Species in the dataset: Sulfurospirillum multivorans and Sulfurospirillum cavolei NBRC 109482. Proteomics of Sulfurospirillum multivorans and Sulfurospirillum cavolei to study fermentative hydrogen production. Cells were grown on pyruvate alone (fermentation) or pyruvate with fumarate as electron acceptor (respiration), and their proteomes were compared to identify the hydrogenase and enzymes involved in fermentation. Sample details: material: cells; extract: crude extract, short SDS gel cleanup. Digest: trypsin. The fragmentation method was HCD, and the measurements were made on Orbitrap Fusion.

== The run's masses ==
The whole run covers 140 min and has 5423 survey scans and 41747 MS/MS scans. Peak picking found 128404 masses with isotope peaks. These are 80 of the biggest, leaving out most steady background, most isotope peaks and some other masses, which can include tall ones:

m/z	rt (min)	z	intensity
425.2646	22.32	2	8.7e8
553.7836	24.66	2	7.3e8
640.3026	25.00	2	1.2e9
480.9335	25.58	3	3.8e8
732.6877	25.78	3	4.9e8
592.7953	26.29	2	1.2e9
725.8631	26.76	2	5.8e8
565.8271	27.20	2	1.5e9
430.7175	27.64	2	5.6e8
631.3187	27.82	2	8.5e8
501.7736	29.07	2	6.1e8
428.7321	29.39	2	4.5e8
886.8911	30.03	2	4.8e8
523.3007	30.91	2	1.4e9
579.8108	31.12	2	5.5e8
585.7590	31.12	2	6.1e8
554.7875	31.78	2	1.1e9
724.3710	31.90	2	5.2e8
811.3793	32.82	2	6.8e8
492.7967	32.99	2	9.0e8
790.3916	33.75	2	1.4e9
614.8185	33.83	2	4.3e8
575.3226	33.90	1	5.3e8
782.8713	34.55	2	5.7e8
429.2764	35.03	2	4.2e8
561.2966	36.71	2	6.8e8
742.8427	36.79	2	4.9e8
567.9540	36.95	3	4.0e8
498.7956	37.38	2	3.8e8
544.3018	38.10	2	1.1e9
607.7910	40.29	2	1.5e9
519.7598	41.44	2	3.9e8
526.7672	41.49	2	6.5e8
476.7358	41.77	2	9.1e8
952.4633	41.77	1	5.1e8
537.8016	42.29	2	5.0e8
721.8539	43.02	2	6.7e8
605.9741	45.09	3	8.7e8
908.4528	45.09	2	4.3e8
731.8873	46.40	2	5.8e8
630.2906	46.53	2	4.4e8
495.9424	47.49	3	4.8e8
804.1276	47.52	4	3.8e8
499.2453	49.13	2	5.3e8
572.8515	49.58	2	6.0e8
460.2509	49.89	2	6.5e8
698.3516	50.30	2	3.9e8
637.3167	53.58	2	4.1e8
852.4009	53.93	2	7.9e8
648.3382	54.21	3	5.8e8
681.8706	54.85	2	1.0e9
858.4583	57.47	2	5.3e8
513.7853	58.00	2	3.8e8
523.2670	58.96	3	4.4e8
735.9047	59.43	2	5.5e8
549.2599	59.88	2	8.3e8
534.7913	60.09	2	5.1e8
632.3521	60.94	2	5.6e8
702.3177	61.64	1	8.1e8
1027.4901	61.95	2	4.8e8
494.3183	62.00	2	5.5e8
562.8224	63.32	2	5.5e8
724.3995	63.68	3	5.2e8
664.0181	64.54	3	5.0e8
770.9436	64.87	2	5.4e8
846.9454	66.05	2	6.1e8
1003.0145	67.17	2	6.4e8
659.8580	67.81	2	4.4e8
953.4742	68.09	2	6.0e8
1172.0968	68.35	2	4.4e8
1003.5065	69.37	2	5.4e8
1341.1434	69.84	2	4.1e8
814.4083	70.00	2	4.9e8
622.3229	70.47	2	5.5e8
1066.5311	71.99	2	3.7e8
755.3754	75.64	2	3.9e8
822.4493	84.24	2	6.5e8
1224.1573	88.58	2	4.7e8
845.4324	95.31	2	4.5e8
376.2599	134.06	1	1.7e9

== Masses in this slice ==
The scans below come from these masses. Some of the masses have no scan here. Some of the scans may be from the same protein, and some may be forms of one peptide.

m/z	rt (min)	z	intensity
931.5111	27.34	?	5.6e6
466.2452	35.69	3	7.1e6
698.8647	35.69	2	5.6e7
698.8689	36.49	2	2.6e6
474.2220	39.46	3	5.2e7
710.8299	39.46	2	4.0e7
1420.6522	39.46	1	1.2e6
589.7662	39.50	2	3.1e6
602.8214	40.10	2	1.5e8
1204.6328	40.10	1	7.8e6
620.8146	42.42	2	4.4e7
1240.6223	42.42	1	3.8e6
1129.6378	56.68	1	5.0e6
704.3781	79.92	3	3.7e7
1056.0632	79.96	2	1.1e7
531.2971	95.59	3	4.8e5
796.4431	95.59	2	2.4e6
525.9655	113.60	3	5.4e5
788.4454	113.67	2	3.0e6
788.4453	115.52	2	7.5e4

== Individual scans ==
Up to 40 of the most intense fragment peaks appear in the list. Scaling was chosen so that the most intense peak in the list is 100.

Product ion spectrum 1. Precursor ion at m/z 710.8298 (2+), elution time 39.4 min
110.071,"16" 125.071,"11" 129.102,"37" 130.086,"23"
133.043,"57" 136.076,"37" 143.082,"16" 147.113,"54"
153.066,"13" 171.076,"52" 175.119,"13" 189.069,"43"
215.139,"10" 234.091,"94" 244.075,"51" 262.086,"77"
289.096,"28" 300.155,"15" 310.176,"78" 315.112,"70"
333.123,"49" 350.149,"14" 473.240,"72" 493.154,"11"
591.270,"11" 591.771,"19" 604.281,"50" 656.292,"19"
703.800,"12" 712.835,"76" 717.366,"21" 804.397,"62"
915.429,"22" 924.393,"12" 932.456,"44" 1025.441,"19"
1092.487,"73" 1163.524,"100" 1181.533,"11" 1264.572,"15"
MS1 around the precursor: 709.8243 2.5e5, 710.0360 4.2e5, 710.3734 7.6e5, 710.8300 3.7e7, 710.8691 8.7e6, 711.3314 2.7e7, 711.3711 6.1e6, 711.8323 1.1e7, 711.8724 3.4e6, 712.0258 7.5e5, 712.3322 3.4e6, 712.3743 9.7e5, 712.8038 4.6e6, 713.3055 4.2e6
Peptide matches: {"IEGVTHEFDSMR": "60%", "anything else": "40%"}
From: DNA-directed RNA polymerase subunit alpha (rpoA, A0AA86AP40), if the peptide is right
Peak identities:
* 110.071 = H immonium
* 300.155 = b3
* 175.119 = y1
* 215.139 = a2

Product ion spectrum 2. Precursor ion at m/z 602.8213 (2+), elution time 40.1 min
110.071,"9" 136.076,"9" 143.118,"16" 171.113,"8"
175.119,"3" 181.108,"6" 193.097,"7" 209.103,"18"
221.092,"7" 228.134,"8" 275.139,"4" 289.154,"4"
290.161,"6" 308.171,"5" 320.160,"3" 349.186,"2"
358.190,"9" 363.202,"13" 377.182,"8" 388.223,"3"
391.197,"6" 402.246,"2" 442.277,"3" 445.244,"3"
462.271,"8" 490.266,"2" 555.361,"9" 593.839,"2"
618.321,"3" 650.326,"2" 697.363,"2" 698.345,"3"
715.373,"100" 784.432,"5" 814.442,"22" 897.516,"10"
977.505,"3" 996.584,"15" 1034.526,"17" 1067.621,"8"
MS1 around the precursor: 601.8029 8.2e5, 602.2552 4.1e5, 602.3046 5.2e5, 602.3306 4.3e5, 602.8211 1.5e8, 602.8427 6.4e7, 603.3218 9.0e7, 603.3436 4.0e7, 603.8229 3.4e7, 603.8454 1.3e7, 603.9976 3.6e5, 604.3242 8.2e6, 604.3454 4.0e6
Peptide matches: {"GIGYVPSENIR": "99%"}
From: DNA-directed RNA polymerase subunit alpha (rpoA, A0AA86AP40)
Peak identities:
* 715.373 = y6
* 814.442 = y7
* 1034.526 = y9
* 143.118 = a2
* 363.202 = a4
* 136.076 = Y immonium
* 358.190 = y6(2+)
* 462.271 = a5
* 228.134 = b3
* 171.113 = b2
* 193.097 = internal GY-28
* 221.092 = internal GY
* 391.197 = b4
* 175.119 = y1
* 618.321 = y5
* 977.505 = y8
* 320.160 = internal GYV
* 698.345 = y6-17
* 349.186 = y6-18(2+)
* 697.363 = y6-18
* 402.246 = y3
* 490.266 = b5
Probable co-eluting peptide: HAVINDLPLGR [z=2] - b2 209.103, b3 308.171, y4 442.277, y5 555.361, b6 650.326, y7 784.432, y8 897.516, y9 996.584, y10 1067.621

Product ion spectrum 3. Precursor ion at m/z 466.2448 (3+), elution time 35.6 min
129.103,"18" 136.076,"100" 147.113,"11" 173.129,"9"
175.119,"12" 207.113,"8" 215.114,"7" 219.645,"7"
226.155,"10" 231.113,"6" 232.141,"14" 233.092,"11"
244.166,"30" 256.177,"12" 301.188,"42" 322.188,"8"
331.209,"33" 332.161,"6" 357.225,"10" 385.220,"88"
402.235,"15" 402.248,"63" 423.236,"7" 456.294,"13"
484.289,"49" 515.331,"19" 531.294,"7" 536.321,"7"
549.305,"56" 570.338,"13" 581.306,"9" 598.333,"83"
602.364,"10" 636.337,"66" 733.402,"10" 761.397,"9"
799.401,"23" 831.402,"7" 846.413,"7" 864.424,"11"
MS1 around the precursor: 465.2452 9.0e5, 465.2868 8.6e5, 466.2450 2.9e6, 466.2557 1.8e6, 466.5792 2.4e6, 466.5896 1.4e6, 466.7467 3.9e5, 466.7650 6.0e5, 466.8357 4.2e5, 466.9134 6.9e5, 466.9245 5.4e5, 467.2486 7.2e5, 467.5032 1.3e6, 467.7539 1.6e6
Peptide matches: {"RVEVNYSFTGPK": "99%"}
From: DNA-directed RNA polymerase subunit alpha (rpoA, A0AA86AP40)
Peak identities:
* 136.076 = Y immonium
* 385.220 = b3
* 598.333 = b5
* 636.337 = y6
* 549.305 = y5
* 484.289 = b4
* 301.188 = y3
* 244.166 = y2
* 799.401 = y7
* 129.103 = y1-18
* 402.235 = y4
* 456.294 = a4
* 570.338 = a5
* 256.177 = b2
* 147.113 = y1
* 226.155 = y2-18
* 357.225 = a3
* 733.402 = a6
* 581.306 = b5-17
* 761.397 = b6
* 831.402 = b7-17
* 531.294 = y5-18

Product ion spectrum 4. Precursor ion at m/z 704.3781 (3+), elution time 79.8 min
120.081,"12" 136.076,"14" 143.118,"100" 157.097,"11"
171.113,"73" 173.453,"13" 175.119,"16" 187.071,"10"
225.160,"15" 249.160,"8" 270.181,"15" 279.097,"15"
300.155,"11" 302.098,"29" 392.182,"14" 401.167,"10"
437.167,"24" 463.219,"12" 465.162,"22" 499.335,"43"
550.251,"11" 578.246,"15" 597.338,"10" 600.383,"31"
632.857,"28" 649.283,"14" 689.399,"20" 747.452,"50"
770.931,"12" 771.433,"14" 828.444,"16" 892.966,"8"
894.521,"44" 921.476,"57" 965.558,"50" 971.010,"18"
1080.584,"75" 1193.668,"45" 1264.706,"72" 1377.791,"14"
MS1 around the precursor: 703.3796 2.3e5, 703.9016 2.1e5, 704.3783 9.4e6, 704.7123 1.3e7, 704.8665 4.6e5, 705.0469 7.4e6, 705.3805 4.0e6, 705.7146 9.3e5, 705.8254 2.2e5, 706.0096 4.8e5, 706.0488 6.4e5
Peptide matches: {"GLVGEDYIALDAFFTPVKR": "99%"}
From: DNA-directed RNA polymerase subunit alpha (rpoA, A0AA86AP40)
Peak identities:
* 143.118 = a2
* 1080.584 = y9
* 171.113 = b2
* 1264.706 = y11
* 921.476 = y16(2+)
* 965.558 = y8
* 747.452 = y6
* 1193.668 = y10
* 894.521 = y7
* 499.335 = y4
* 600.383 = y5
* 302.098 = internal GED
* 632.857 = y11(2+)
* 465.162 = internal GEDY
* 689.399 = y12(2+)
* 971.010 = y17(2+)
* 175.119 = y1
* 828.444 = y14(2+)
* 270.181 = b3
* 279.097 = internal DY
* 392.182 = internal DYI
* 771.433 = y13(2+) 13C
* 1377.791 = y12
* 136.076 = Y immonium
* 770.931 = y13(2+)
* 463.219 = internal DYIA
* 120.081 = F immonium
* 157.097 = internal VG
* 300.155 = internal ALD
* 401.167 = internal VGED
* 187.071 = internal GE
* 597.338 = y10(2+)
* 892.966 = y15(2+)

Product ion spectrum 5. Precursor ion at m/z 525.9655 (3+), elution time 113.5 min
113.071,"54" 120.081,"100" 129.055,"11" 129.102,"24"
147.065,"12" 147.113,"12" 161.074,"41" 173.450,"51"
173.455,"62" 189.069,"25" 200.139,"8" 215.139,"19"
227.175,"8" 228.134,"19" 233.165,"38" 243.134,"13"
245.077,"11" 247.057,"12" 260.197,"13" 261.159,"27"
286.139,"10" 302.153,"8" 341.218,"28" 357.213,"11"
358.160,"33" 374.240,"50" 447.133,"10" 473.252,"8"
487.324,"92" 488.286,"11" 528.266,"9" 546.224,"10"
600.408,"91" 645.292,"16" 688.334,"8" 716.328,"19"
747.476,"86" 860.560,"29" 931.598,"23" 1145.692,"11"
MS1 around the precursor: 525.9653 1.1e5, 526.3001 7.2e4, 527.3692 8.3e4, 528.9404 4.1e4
Peptide matches: {"GMLEDVALFIINLK": "99%"}
From: DNA-directed RNA polymerase subunit alpha (rpoA, A0AA86AP40)
Peak identities:
* 120.081 = F immonium
* 487.324 = y4
* 600.408 = y5
* 747.476 = y6
* 374.240 = y3
* 161.074 = a2
* 233.165 = internal LF-28
* 358.160 = internal LED
* 860.560 = y7
* 341.218 = internal IIN
* 261.159 = internal LF
* 189.069 = b2
* 129.102 = y1-18
* 931.598 = y8
* 228.134 = internal IN
* 215.139 = internal LE-28
* 716.328 = b7
* 645.292 = b6
* 243.134 = internal LE
* 260.197 = y2
* 147.113 = y1
* 357.213 = y3-17
* 1145.692 = y10
* 488.286 = internal FIIN
* 245.077 = internal ED
* 546.224 = b5
* 286.139 = internal DVA
* 200.139 = internal IN-28
* 302.153 = b3
* 688.334 = a7
* 227.175 = internal II

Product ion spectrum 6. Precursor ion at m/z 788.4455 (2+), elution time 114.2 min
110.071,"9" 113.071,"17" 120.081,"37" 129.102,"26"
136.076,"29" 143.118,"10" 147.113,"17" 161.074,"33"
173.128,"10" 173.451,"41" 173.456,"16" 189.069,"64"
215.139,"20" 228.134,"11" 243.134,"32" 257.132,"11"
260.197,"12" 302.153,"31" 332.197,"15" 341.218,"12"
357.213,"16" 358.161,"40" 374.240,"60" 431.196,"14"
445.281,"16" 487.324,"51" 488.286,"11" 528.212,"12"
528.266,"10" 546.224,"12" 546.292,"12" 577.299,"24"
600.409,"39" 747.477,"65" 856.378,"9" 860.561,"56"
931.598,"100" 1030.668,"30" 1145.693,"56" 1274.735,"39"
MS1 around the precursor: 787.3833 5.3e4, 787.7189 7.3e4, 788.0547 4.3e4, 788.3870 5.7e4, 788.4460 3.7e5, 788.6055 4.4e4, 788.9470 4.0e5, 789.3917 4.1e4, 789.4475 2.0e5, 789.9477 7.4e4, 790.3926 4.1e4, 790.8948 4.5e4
Same neutral mass as scan 5, at another charge. Shared peaks include scan 5's y2, y3, y4, y5, y6, y7, y8 and y10.
Peptide matches: {"GMLEDVALFIINLK": "99%"}
From: DNA-directed RNA polymerase subunit alpha (rpoA, A0AA86AP40)
Peak identities:
* 931.598 = y8
* 747.477 = y6
* 189.069 = b2
* 374.240 = y3
* 860.561 = y7
* 1145.693 = y10
* 487.324 = y4
* 358.161 = internal LED
* 1274.735 = y11
* 600.409 = y5
* 120.081 = F immonium
* 161.074 = a2
* 243.134 = internal LE
* 302.153 = b3
* 1030.668 = y9
* 129.102 = y1-18
* 215.139 = internal LE-28
* 147.113 = y1
* 445.281 = internal ALFI
* 357.213 = y3-17
* 332.197 = internal ALF
* 431.196 = b4
* 260.197 = y2
* 546.224 = b5
* 528.212 = b5-18
* 341.218 = internal IIN
* 488.286 = internal FIIN
* 228.134 = internal IN

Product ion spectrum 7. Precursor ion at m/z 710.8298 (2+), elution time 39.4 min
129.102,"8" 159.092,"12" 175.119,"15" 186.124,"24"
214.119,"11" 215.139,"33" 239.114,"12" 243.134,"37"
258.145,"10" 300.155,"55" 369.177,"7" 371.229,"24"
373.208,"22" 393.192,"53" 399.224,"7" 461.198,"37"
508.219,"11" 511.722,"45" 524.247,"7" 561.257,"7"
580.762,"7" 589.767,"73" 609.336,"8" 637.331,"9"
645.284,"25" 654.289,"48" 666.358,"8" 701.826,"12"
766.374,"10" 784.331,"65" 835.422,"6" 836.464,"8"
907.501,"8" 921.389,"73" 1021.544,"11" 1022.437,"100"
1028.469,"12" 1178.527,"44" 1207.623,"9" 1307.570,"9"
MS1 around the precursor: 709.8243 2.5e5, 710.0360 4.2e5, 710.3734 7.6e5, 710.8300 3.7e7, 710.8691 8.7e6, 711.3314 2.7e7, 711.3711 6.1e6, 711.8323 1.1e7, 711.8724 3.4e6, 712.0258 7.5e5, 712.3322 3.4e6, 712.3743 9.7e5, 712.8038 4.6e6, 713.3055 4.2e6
Peptide matches: {"IEGVTHEFDSMR": "99%"}
From: DNA-directed RNA polymerase subunit alpha (rpoA, A0AA86AP40)
Peak identities:
* 1022.437 = y8
* 921.389 = y7
* 589.767 = y10(2+)
* 784.331 = y6
* 300.155 = b3
* 393.192 = y3
* 654.289 = y11(2+)
* 511.722 = y8(2+)
* 1178.527 = y10
* 243.134 = b2
* 461.198 = y7(2+)
* 215.139 = a2
* 645.284 = y11-18(2+)
* 371.229 = a4
* 175.119 = y1
* 701.826 = parent-18(2+)
* 1028.469 = b9
* 239.114 = internal TH
* 508.219 = y4
* 766.374 = b7
* 258.145 = internal GVT
* 1307.570 = y11
* 637.331 = b6
* 399.224 = b4
* 561.257 = y9(2+)
* 580.762 = y10-18(2+)
Probable co-eluting peptide: NVWNAAVGHVPEK [z=2] - b2 214.119, y3 373.208, y5 609.336, y6 666.358, y8 836.464, y9 907.501, y10 1021.544, y11 1207.623

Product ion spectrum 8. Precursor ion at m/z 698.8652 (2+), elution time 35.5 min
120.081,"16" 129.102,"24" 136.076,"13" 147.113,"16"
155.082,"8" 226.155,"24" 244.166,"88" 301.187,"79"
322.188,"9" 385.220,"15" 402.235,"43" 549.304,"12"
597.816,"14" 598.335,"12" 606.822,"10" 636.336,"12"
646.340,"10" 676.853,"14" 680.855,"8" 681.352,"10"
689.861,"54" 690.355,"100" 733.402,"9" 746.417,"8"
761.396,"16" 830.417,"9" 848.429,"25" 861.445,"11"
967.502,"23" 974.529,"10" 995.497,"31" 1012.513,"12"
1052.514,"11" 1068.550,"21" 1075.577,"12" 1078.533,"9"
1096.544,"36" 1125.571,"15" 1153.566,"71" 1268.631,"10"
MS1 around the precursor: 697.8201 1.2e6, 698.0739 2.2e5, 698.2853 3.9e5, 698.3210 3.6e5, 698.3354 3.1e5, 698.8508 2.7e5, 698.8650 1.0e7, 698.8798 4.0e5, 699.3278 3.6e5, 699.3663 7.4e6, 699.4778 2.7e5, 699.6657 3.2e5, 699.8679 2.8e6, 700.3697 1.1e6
Same neutral mass as scan 3, at another charge and at about the same time. The peaks in common include scan 3's b5, b6, y1, y2, y3, y4, y5 and y6.
Peptide matches: {"RVEVNYSFTGPK": "99%"}
From: DNA-directed RNA polymerase subunit alpha (rpoA, A0AA86AP40)
Peak identities:
* 690.355 = parent-17(2+)
* 244.166 = y2
* 301.187 = y3
* 1153.566 = b10
* 689.861 = parent-18(2+)
* 402.235 = y4
* 1096.544 = b9
* 995.497 = b8
* 848.429 = b7
* 129.102 = y1-18
* 226.155 = y2-18
* 967.502 = a8
* 1068.550 = a9
* 761.396 = b6
* 120.081 = F immonium
* 147.113 = y1
* 385.220 = b3
* 1125.571 = a10
* 136.076 = Y immonium
* 1012.513 = y9
* 636.336 = y6
* 598.335 = b5
* 549.304 = y5
* 1078.533 = b9-18
* 733.402 = a6
* 830.417 = b7-18
* 155.082 = internal GP

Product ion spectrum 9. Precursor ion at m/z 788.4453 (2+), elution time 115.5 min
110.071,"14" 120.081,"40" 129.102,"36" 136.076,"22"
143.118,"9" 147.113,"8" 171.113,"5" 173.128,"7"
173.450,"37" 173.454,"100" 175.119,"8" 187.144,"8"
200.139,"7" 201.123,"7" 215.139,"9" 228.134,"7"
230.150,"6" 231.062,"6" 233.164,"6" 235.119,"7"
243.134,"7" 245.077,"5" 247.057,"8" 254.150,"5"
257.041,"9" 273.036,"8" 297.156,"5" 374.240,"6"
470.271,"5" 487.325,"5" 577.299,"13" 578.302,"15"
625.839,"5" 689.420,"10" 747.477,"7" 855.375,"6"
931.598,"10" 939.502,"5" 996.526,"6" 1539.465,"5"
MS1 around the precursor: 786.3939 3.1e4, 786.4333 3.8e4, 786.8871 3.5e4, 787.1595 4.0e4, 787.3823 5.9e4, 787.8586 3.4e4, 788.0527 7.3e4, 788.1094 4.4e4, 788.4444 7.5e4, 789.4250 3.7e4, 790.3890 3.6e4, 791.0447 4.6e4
Same precursor as scan 6. Shared peaks include scan 6's y1, y3, y4, y6 and y8.
Peptide matches: {"GMLEDVALFIINLK": "90%"}
From: DNA-directed RNA polymerase subunit alpha (rpoA, A0AA86AP40)
Peak identities:
* 120.081 = F immonium
* 129.102 = y1-18
* 931.598 = y8
* 147.113 = y1
* 747.477 = y6
* 374.240 = y3
* 487.325 = y4

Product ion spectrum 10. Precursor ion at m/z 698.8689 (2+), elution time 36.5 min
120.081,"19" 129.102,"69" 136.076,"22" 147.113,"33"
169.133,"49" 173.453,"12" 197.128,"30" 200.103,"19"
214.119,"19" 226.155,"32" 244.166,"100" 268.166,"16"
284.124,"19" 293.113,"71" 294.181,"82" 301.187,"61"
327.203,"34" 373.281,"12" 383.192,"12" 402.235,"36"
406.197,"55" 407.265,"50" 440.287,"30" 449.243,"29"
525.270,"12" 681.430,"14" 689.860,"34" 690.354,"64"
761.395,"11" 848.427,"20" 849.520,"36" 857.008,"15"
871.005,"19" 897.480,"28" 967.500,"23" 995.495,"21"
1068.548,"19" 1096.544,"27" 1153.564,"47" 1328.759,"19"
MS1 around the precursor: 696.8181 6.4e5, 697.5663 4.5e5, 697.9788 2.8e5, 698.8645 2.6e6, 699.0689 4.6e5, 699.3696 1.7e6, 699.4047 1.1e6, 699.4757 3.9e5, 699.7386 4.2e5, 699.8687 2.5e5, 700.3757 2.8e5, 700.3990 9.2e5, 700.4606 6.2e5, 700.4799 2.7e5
Same precursor as scan 8. Shared peaks include scan 8's b7, b8, b9, b10, y1, y2, y3 and y4.
Peptide matches: {"RVEVNYSFTGPK": "90%"}
From: DNA-directed RNA polymerase subunit alpha (rpoA, A0AA86AP40)
Peak identities:
* 244.166 = y2
* 129.102 = y1-18
* 690.354 = parent-17(2+)
* 301.187 = y3
* 1153.564 = b10
* 402.235 = y4
* 689.860 = parent-18(2+)
* 147.113 = y1
* 226.155 = y2-18
* 1096.544 = b9
* 967.500 = a8
* 136.076 = Y immonium
* 995.495 = b8
* 848.427 = b7
* 1068.548 = a9
* 120.081 = F immonium
* 761.395 = b6

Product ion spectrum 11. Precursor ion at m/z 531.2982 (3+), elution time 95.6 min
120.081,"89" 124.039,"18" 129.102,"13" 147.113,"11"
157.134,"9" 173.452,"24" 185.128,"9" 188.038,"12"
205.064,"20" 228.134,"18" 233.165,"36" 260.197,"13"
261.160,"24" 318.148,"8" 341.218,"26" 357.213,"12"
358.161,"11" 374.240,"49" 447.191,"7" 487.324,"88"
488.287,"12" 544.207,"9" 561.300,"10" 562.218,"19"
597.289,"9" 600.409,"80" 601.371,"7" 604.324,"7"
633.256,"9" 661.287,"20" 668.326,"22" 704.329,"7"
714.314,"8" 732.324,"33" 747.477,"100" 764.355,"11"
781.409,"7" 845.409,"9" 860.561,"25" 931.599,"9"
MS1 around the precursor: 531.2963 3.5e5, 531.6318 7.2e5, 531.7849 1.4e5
Against scan 6, the neutral mass is about 16.00 Da heavier. Shared peaks include that scan's y1, y2, y3, y4, y5, y6, y7 and y8. Moved by the same mass: that scan's b2 to 205.064, b3 to 318.148, b4 to 447.191, b5 to 562.218.
Peptide matches: {"GM(ox)LEDVALFIINLK": "99%"}
From: DNA-directed RNA polymerase subunit alpha (rpoA, A0AA86AP40)
Peak identities:
* 747.477 = y6
* 120.081 = F immonium
* 487.324 = y4
* 600.409 = y5
* 374.240 = y3
* 233.165 = internal LF-28
* 732.324 = b7
* 341.218 = internal IIN
* 860.561 = y7
* 261.160 = internal LF
* 668.326 = b7-64
* 205.064 = b2
* 661.287 = b6
* 562.218 = b5
* 228.134 = internal IN
* 129.102 = y1-18
* 260.197 = y2
* 488.287 = internal FIIN
* 357.213 = y3-17
* 147.113 = y1
* 358.161 = internal LED
* 931.599 = y8
* 157.134 = internal AL-28
* 597.289 = b6-64
* 845.409 = b8
* 185.128 = internal AL
* 544.207 = b5-18
* 714.314 = b7-18
* 318.148 = b3
* 781.409 = b8-64
* 704.329 = a7
* 447.191 = b4

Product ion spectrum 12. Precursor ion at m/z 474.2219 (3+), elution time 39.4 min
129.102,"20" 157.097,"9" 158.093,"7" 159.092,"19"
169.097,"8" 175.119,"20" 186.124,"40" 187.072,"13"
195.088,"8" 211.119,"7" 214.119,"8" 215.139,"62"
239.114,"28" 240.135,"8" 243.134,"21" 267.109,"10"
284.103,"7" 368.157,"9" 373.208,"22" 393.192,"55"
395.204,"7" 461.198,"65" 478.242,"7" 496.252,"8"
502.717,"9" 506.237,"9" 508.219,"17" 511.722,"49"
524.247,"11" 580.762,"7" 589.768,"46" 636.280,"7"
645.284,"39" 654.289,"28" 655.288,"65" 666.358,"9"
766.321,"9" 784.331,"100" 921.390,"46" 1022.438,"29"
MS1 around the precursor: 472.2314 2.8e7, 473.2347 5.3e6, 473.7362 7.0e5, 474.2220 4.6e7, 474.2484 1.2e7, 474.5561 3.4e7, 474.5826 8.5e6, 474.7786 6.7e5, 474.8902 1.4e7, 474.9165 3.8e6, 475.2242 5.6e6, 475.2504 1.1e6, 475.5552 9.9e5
The same neutral mass as scan 7, at another charge and at about the same time. Recurring here: that scan's y4, y6, y7, y7(2+), y8, y8(2+), y10(2+) and y11(2+).
Peptide matches: {"IEGVTHEFDSMR": "99%"}
From: DNA-directed RNA polymerase subunit alpha (rpoA, A0AA86AP40)
Peak identities:
* 784.331 = y6
* 461.198 = y7(2+)
* 655.288 = y5
* 215.139 = a2
* 393.192 = y3
* 511.722 = y8(2+)
* 589.768 = y10(2+)
* 921.390 = y7
* 645.284 = y11-18(2+)
* 1022.438 = y8
* 654.289 = y11(2+)
* 239.114 = internal TH
* 243.134 = b2
* 175.119 = y1
* 129.102 = internal GV-28
* 508.219 = y4
* 187.072 = internal EG
* 267.109 = internal HE
* 368.157 = internal THE
* 157.097 = internal GV
* 766.321 = y6-18
* 502.717 = y8-18(2+)
* 580.762 = y10-18(2+)
* 158.093 = y1-17
* 211.119 = internal TH-28
* 395.204 = internal GVTH

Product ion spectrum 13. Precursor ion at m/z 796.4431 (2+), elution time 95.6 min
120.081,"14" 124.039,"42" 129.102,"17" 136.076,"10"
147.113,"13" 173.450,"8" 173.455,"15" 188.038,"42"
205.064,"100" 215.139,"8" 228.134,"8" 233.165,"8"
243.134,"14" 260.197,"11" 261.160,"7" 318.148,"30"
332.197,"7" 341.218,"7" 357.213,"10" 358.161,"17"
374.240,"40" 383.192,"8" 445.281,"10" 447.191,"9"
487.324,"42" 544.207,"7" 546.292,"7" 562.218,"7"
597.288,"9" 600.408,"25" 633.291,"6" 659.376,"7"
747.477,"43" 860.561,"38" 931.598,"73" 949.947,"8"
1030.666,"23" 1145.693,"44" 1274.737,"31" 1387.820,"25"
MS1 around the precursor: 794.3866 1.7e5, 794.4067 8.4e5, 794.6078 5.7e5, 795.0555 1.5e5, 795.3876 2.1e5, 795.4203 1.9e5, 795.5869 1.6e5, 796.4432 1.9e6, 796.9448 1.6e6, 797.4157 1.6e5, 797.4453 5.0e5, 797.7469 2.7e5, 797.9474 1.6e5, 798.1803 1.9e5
Same neutral mass as scan 11, at another charge and at about the same time. Shared peaks include scan 11's y1, y2, y3, y4, y5, y6, y7 and y8.
Peptide matches: {"GM(ox)LEDVALFIINLK": "99%"}
From: DNA-directed RNA polymerase subunit alpha (rpoA, A0AA86AP40)
Peak identities:
* 205.064 = b2
* 931.598 = y8
* 1145.693 = y10
* 747.477 = y6
* 487.324 = y4
* 374.240 = y3
* 860.561 = y7
* 1274.737 = y11
* 318.148 = b3
* 600.408 = y5
* 1387.820 = y12
* 1030.666 = y9
* 129.102 = y1-18
* 358.161 = internal LED
* 120.081 = F immonium
* 243.134 = internal LE
* 147.113 = y1
* 260.197 = y2
* 445.281 = internal ALFI
* 357.213 = y3-17
* 597.288 = b6-64
* 447.191 = b4
* 233.165 = internal LF-28
* 383.192 = b4-64
* 228.134 = internal IN
* 215.139 = internal LE-28
* 562.218 = b5
* 341.218 = internal IIN
* 544.207 = b5-18
* 332.197 = internal ALF
* 261.160 = internal LF

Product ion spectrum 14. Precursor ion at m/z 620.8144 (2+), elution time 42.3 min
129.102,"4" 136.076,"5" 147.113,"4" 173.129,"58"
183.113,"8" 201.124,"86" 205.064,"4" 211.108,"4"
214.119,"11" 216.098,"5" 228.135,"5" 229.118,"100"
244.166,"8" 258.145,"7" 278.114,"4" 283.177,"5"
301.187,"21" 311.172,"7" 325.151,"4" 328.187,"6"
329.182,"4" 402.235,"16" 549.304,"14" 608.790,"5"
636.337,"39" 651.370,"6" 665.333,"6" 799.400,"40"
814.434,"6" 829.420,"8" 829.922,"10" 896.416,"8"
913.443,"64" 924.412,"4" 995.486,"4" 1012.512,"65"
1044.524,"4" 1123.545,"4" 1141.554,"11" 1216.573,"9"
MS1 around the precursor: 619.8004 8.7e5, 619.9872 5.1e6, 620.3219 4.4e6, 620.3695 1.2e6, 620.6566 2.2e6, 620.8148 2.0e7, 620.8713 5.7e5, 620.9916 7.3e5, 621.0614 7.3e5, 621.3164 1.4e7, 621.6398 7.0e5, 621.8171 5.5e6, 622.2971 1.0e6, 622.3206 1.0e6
Compared with scan 3, the neutral mass is about 156.10 Da lighter. Recurring here: scan 3's y1, y2, y3, y4, y5, y6 and y7. Moved by the same mass: scan 3's b3 to 229.118 (b2 here), b4 to 328.187 (b3 here).
Peptide matches: {"VEVNYSFTGPK": "99%"}
From: DNA-directed RNA polymerase subunit alpha (rpoA, A0AA86AP40)
Peak identities:
* 229.118 = b2
* 201.124 = a2
* 1012.512 = y9
* 913.443 = y8
* 799.400 = y7
* 636.337 = y6
* 301.187 = y3
* 402.235 = y4
* 549.304 = y5
* 1141.554 = y10
* 214.119 = internal VN
* 896.416 = y8-17
* 244.166 = y2
* 328.187 = b3
* 136.076 = Y immonium
* 283.177 = y3-18
* 995.486 = y9-17
* 1123.545 = y10-18
* 147.113 = y1
* 211.108 = b2-18
* 129.102 = y1-18
* 278.114 = internal NY

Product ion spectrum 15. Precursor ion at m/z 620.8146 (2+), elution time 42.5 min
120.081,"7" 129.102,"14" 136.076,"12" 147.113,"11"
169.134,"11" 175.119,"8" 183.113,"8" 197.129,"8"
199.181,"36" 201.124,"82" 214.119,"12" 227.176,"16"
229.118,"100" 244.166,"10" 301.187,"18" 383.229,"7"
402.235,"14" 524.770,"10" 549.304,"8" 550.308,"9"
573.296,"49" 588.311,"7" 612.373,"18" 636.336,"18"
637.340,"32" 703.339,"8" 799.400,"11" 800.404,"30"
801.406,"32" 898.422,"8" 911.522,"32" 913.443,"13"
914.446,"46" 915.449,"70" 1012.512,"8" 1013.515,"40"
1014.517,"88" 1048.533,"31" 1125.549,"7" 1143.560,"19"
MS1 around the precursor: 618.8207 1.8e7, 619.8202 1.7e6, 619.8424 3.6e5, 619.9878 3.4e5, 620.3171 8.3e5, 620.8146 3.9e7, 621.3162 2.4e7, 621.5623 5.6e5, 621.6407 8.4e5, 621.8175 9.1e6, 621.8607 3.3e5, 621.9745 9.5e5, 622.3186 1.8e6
Same precursor as scan 14 and at about the same time. Shared peaks include that scan's y2, y3, y4, y5, y6, y7, y8 and y9.
Peptide matches: {"VEVNYSFTGPK": "99%"}
From: DNA-directed RNA polymerase subunit alpha (rpoA, A0AA86AP40)
Peak identities:
* 229.118 = b2
* 201.124 = a2
* 636.336 = y6
* 301.187 = y3
* 402.235 = y4
* 129.102 = y1-18
* 913.443 = y8
* 136.076 = Y immonium
* 799.400 = y7
* 147.113 = y1
* 244.166 = y2
* 549.304 = y5
* 1012.512 = y9
* 120.081 = F immonium

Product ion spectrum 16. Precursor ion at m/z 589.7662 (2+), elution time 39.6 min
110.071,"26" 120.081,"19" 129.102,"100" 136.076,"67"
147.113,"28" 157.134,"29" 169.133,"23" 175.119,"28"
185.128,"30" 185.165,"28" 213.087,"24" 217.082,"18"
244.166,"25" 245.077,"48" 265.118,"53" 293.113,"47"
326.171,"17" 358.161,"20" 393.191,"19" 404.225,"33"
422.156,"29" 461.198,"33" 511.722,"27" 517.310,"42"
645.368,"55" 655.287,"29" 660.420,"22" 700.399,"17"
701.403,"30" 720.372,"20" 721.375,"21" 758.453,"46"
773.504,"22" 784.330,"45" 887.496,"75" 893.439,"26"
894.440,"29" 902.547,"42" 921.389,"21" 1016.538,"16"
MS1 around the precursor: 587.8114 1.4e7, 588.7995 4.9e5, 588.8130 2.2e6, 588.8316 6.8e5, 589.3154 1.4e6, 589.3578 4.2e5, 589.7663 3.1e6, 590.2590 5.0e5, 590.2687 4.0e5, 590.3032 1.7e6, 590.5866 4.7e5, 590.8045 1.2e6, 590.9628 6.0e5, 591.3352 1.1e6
Compared with scan 12, the neutral mass is about 242.13 Da lighter. The peaks in common include that scan's y1, y3, y5, y6, y7, y7(2+) and y8(2+).
Peptide matches: {"GVTHEFDSMR": "99%"}
From: DNA-directed RNA polymerase subunit alpha (rpoA, A0AA86AP40)
Peak identities:
* 129.102 = a2
* 784.330 = y6
* 461.198 = y7(2+)
* 655.287 = y5
* 175.119 = y1
* 511.722 = y8(2+)
* 110.071 = H immonium
* 921.389 = y7
* 393.191 = y3
* 120.081 = F immonium

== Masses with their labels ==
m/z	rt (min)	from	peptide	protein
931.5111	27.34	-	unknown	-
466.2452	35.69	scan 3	RVEVNYSFTGPK	rpoA
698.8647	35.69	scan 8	RVEVNYSFTGPK	rpoA
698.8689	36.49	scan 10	RVEVNYSFTGPK	rpoA
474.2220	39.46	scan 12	IEGVTHEFDSMR	rpoA
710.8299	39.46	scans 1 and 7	IEGVTHEFDSMR	rpoA
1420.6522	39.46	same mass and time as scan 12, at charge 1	IEGVTHEFDSMR	rpoA
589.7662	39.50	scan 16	GVTHEFDSMR	rpoA
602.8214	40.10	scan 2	GIGYVPSENIR	rpoA
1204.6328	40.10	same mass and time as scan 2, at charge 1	GIGYVPSENIR	rpoA
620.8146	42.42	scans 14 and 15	VEVNYSFTGPK	rpoA
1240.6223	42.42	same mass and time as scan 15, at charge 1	VEVNYSFTGPK	rpoA
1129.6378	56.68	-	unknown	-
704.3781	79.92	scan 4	GLVGEDYIALDAFFTPVKR	rpoA
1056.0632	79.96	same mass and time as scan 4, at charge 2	GLVGEDYIALDAFFTPVKR	rpoA
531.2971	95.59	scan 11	GM(ox)LEDVALFIINLK	rpoA
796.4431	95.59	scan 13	GM(ox)LEDVALFIINLK	rpoA
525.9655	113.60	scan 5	GMLEDVALFIINLK	rpoA
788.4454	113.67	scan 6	GMLEDVALFIINLK	rpoA
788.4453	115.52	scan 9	GMLEDVALFIINLK	rpoA

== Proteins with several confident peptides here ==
- Scans 2, 3, 4, 5, 6, 7, 8, 9, 10, 11, 12, 13, 14, 15 and 16: 7 peptides of DNA-directed RNA polymerase subunit alpha (rpoA, A0AA86AP40). These scans cover residues 61-86, 98-109 and 148-177 of its 337 residues. Scan 1 may belong here too.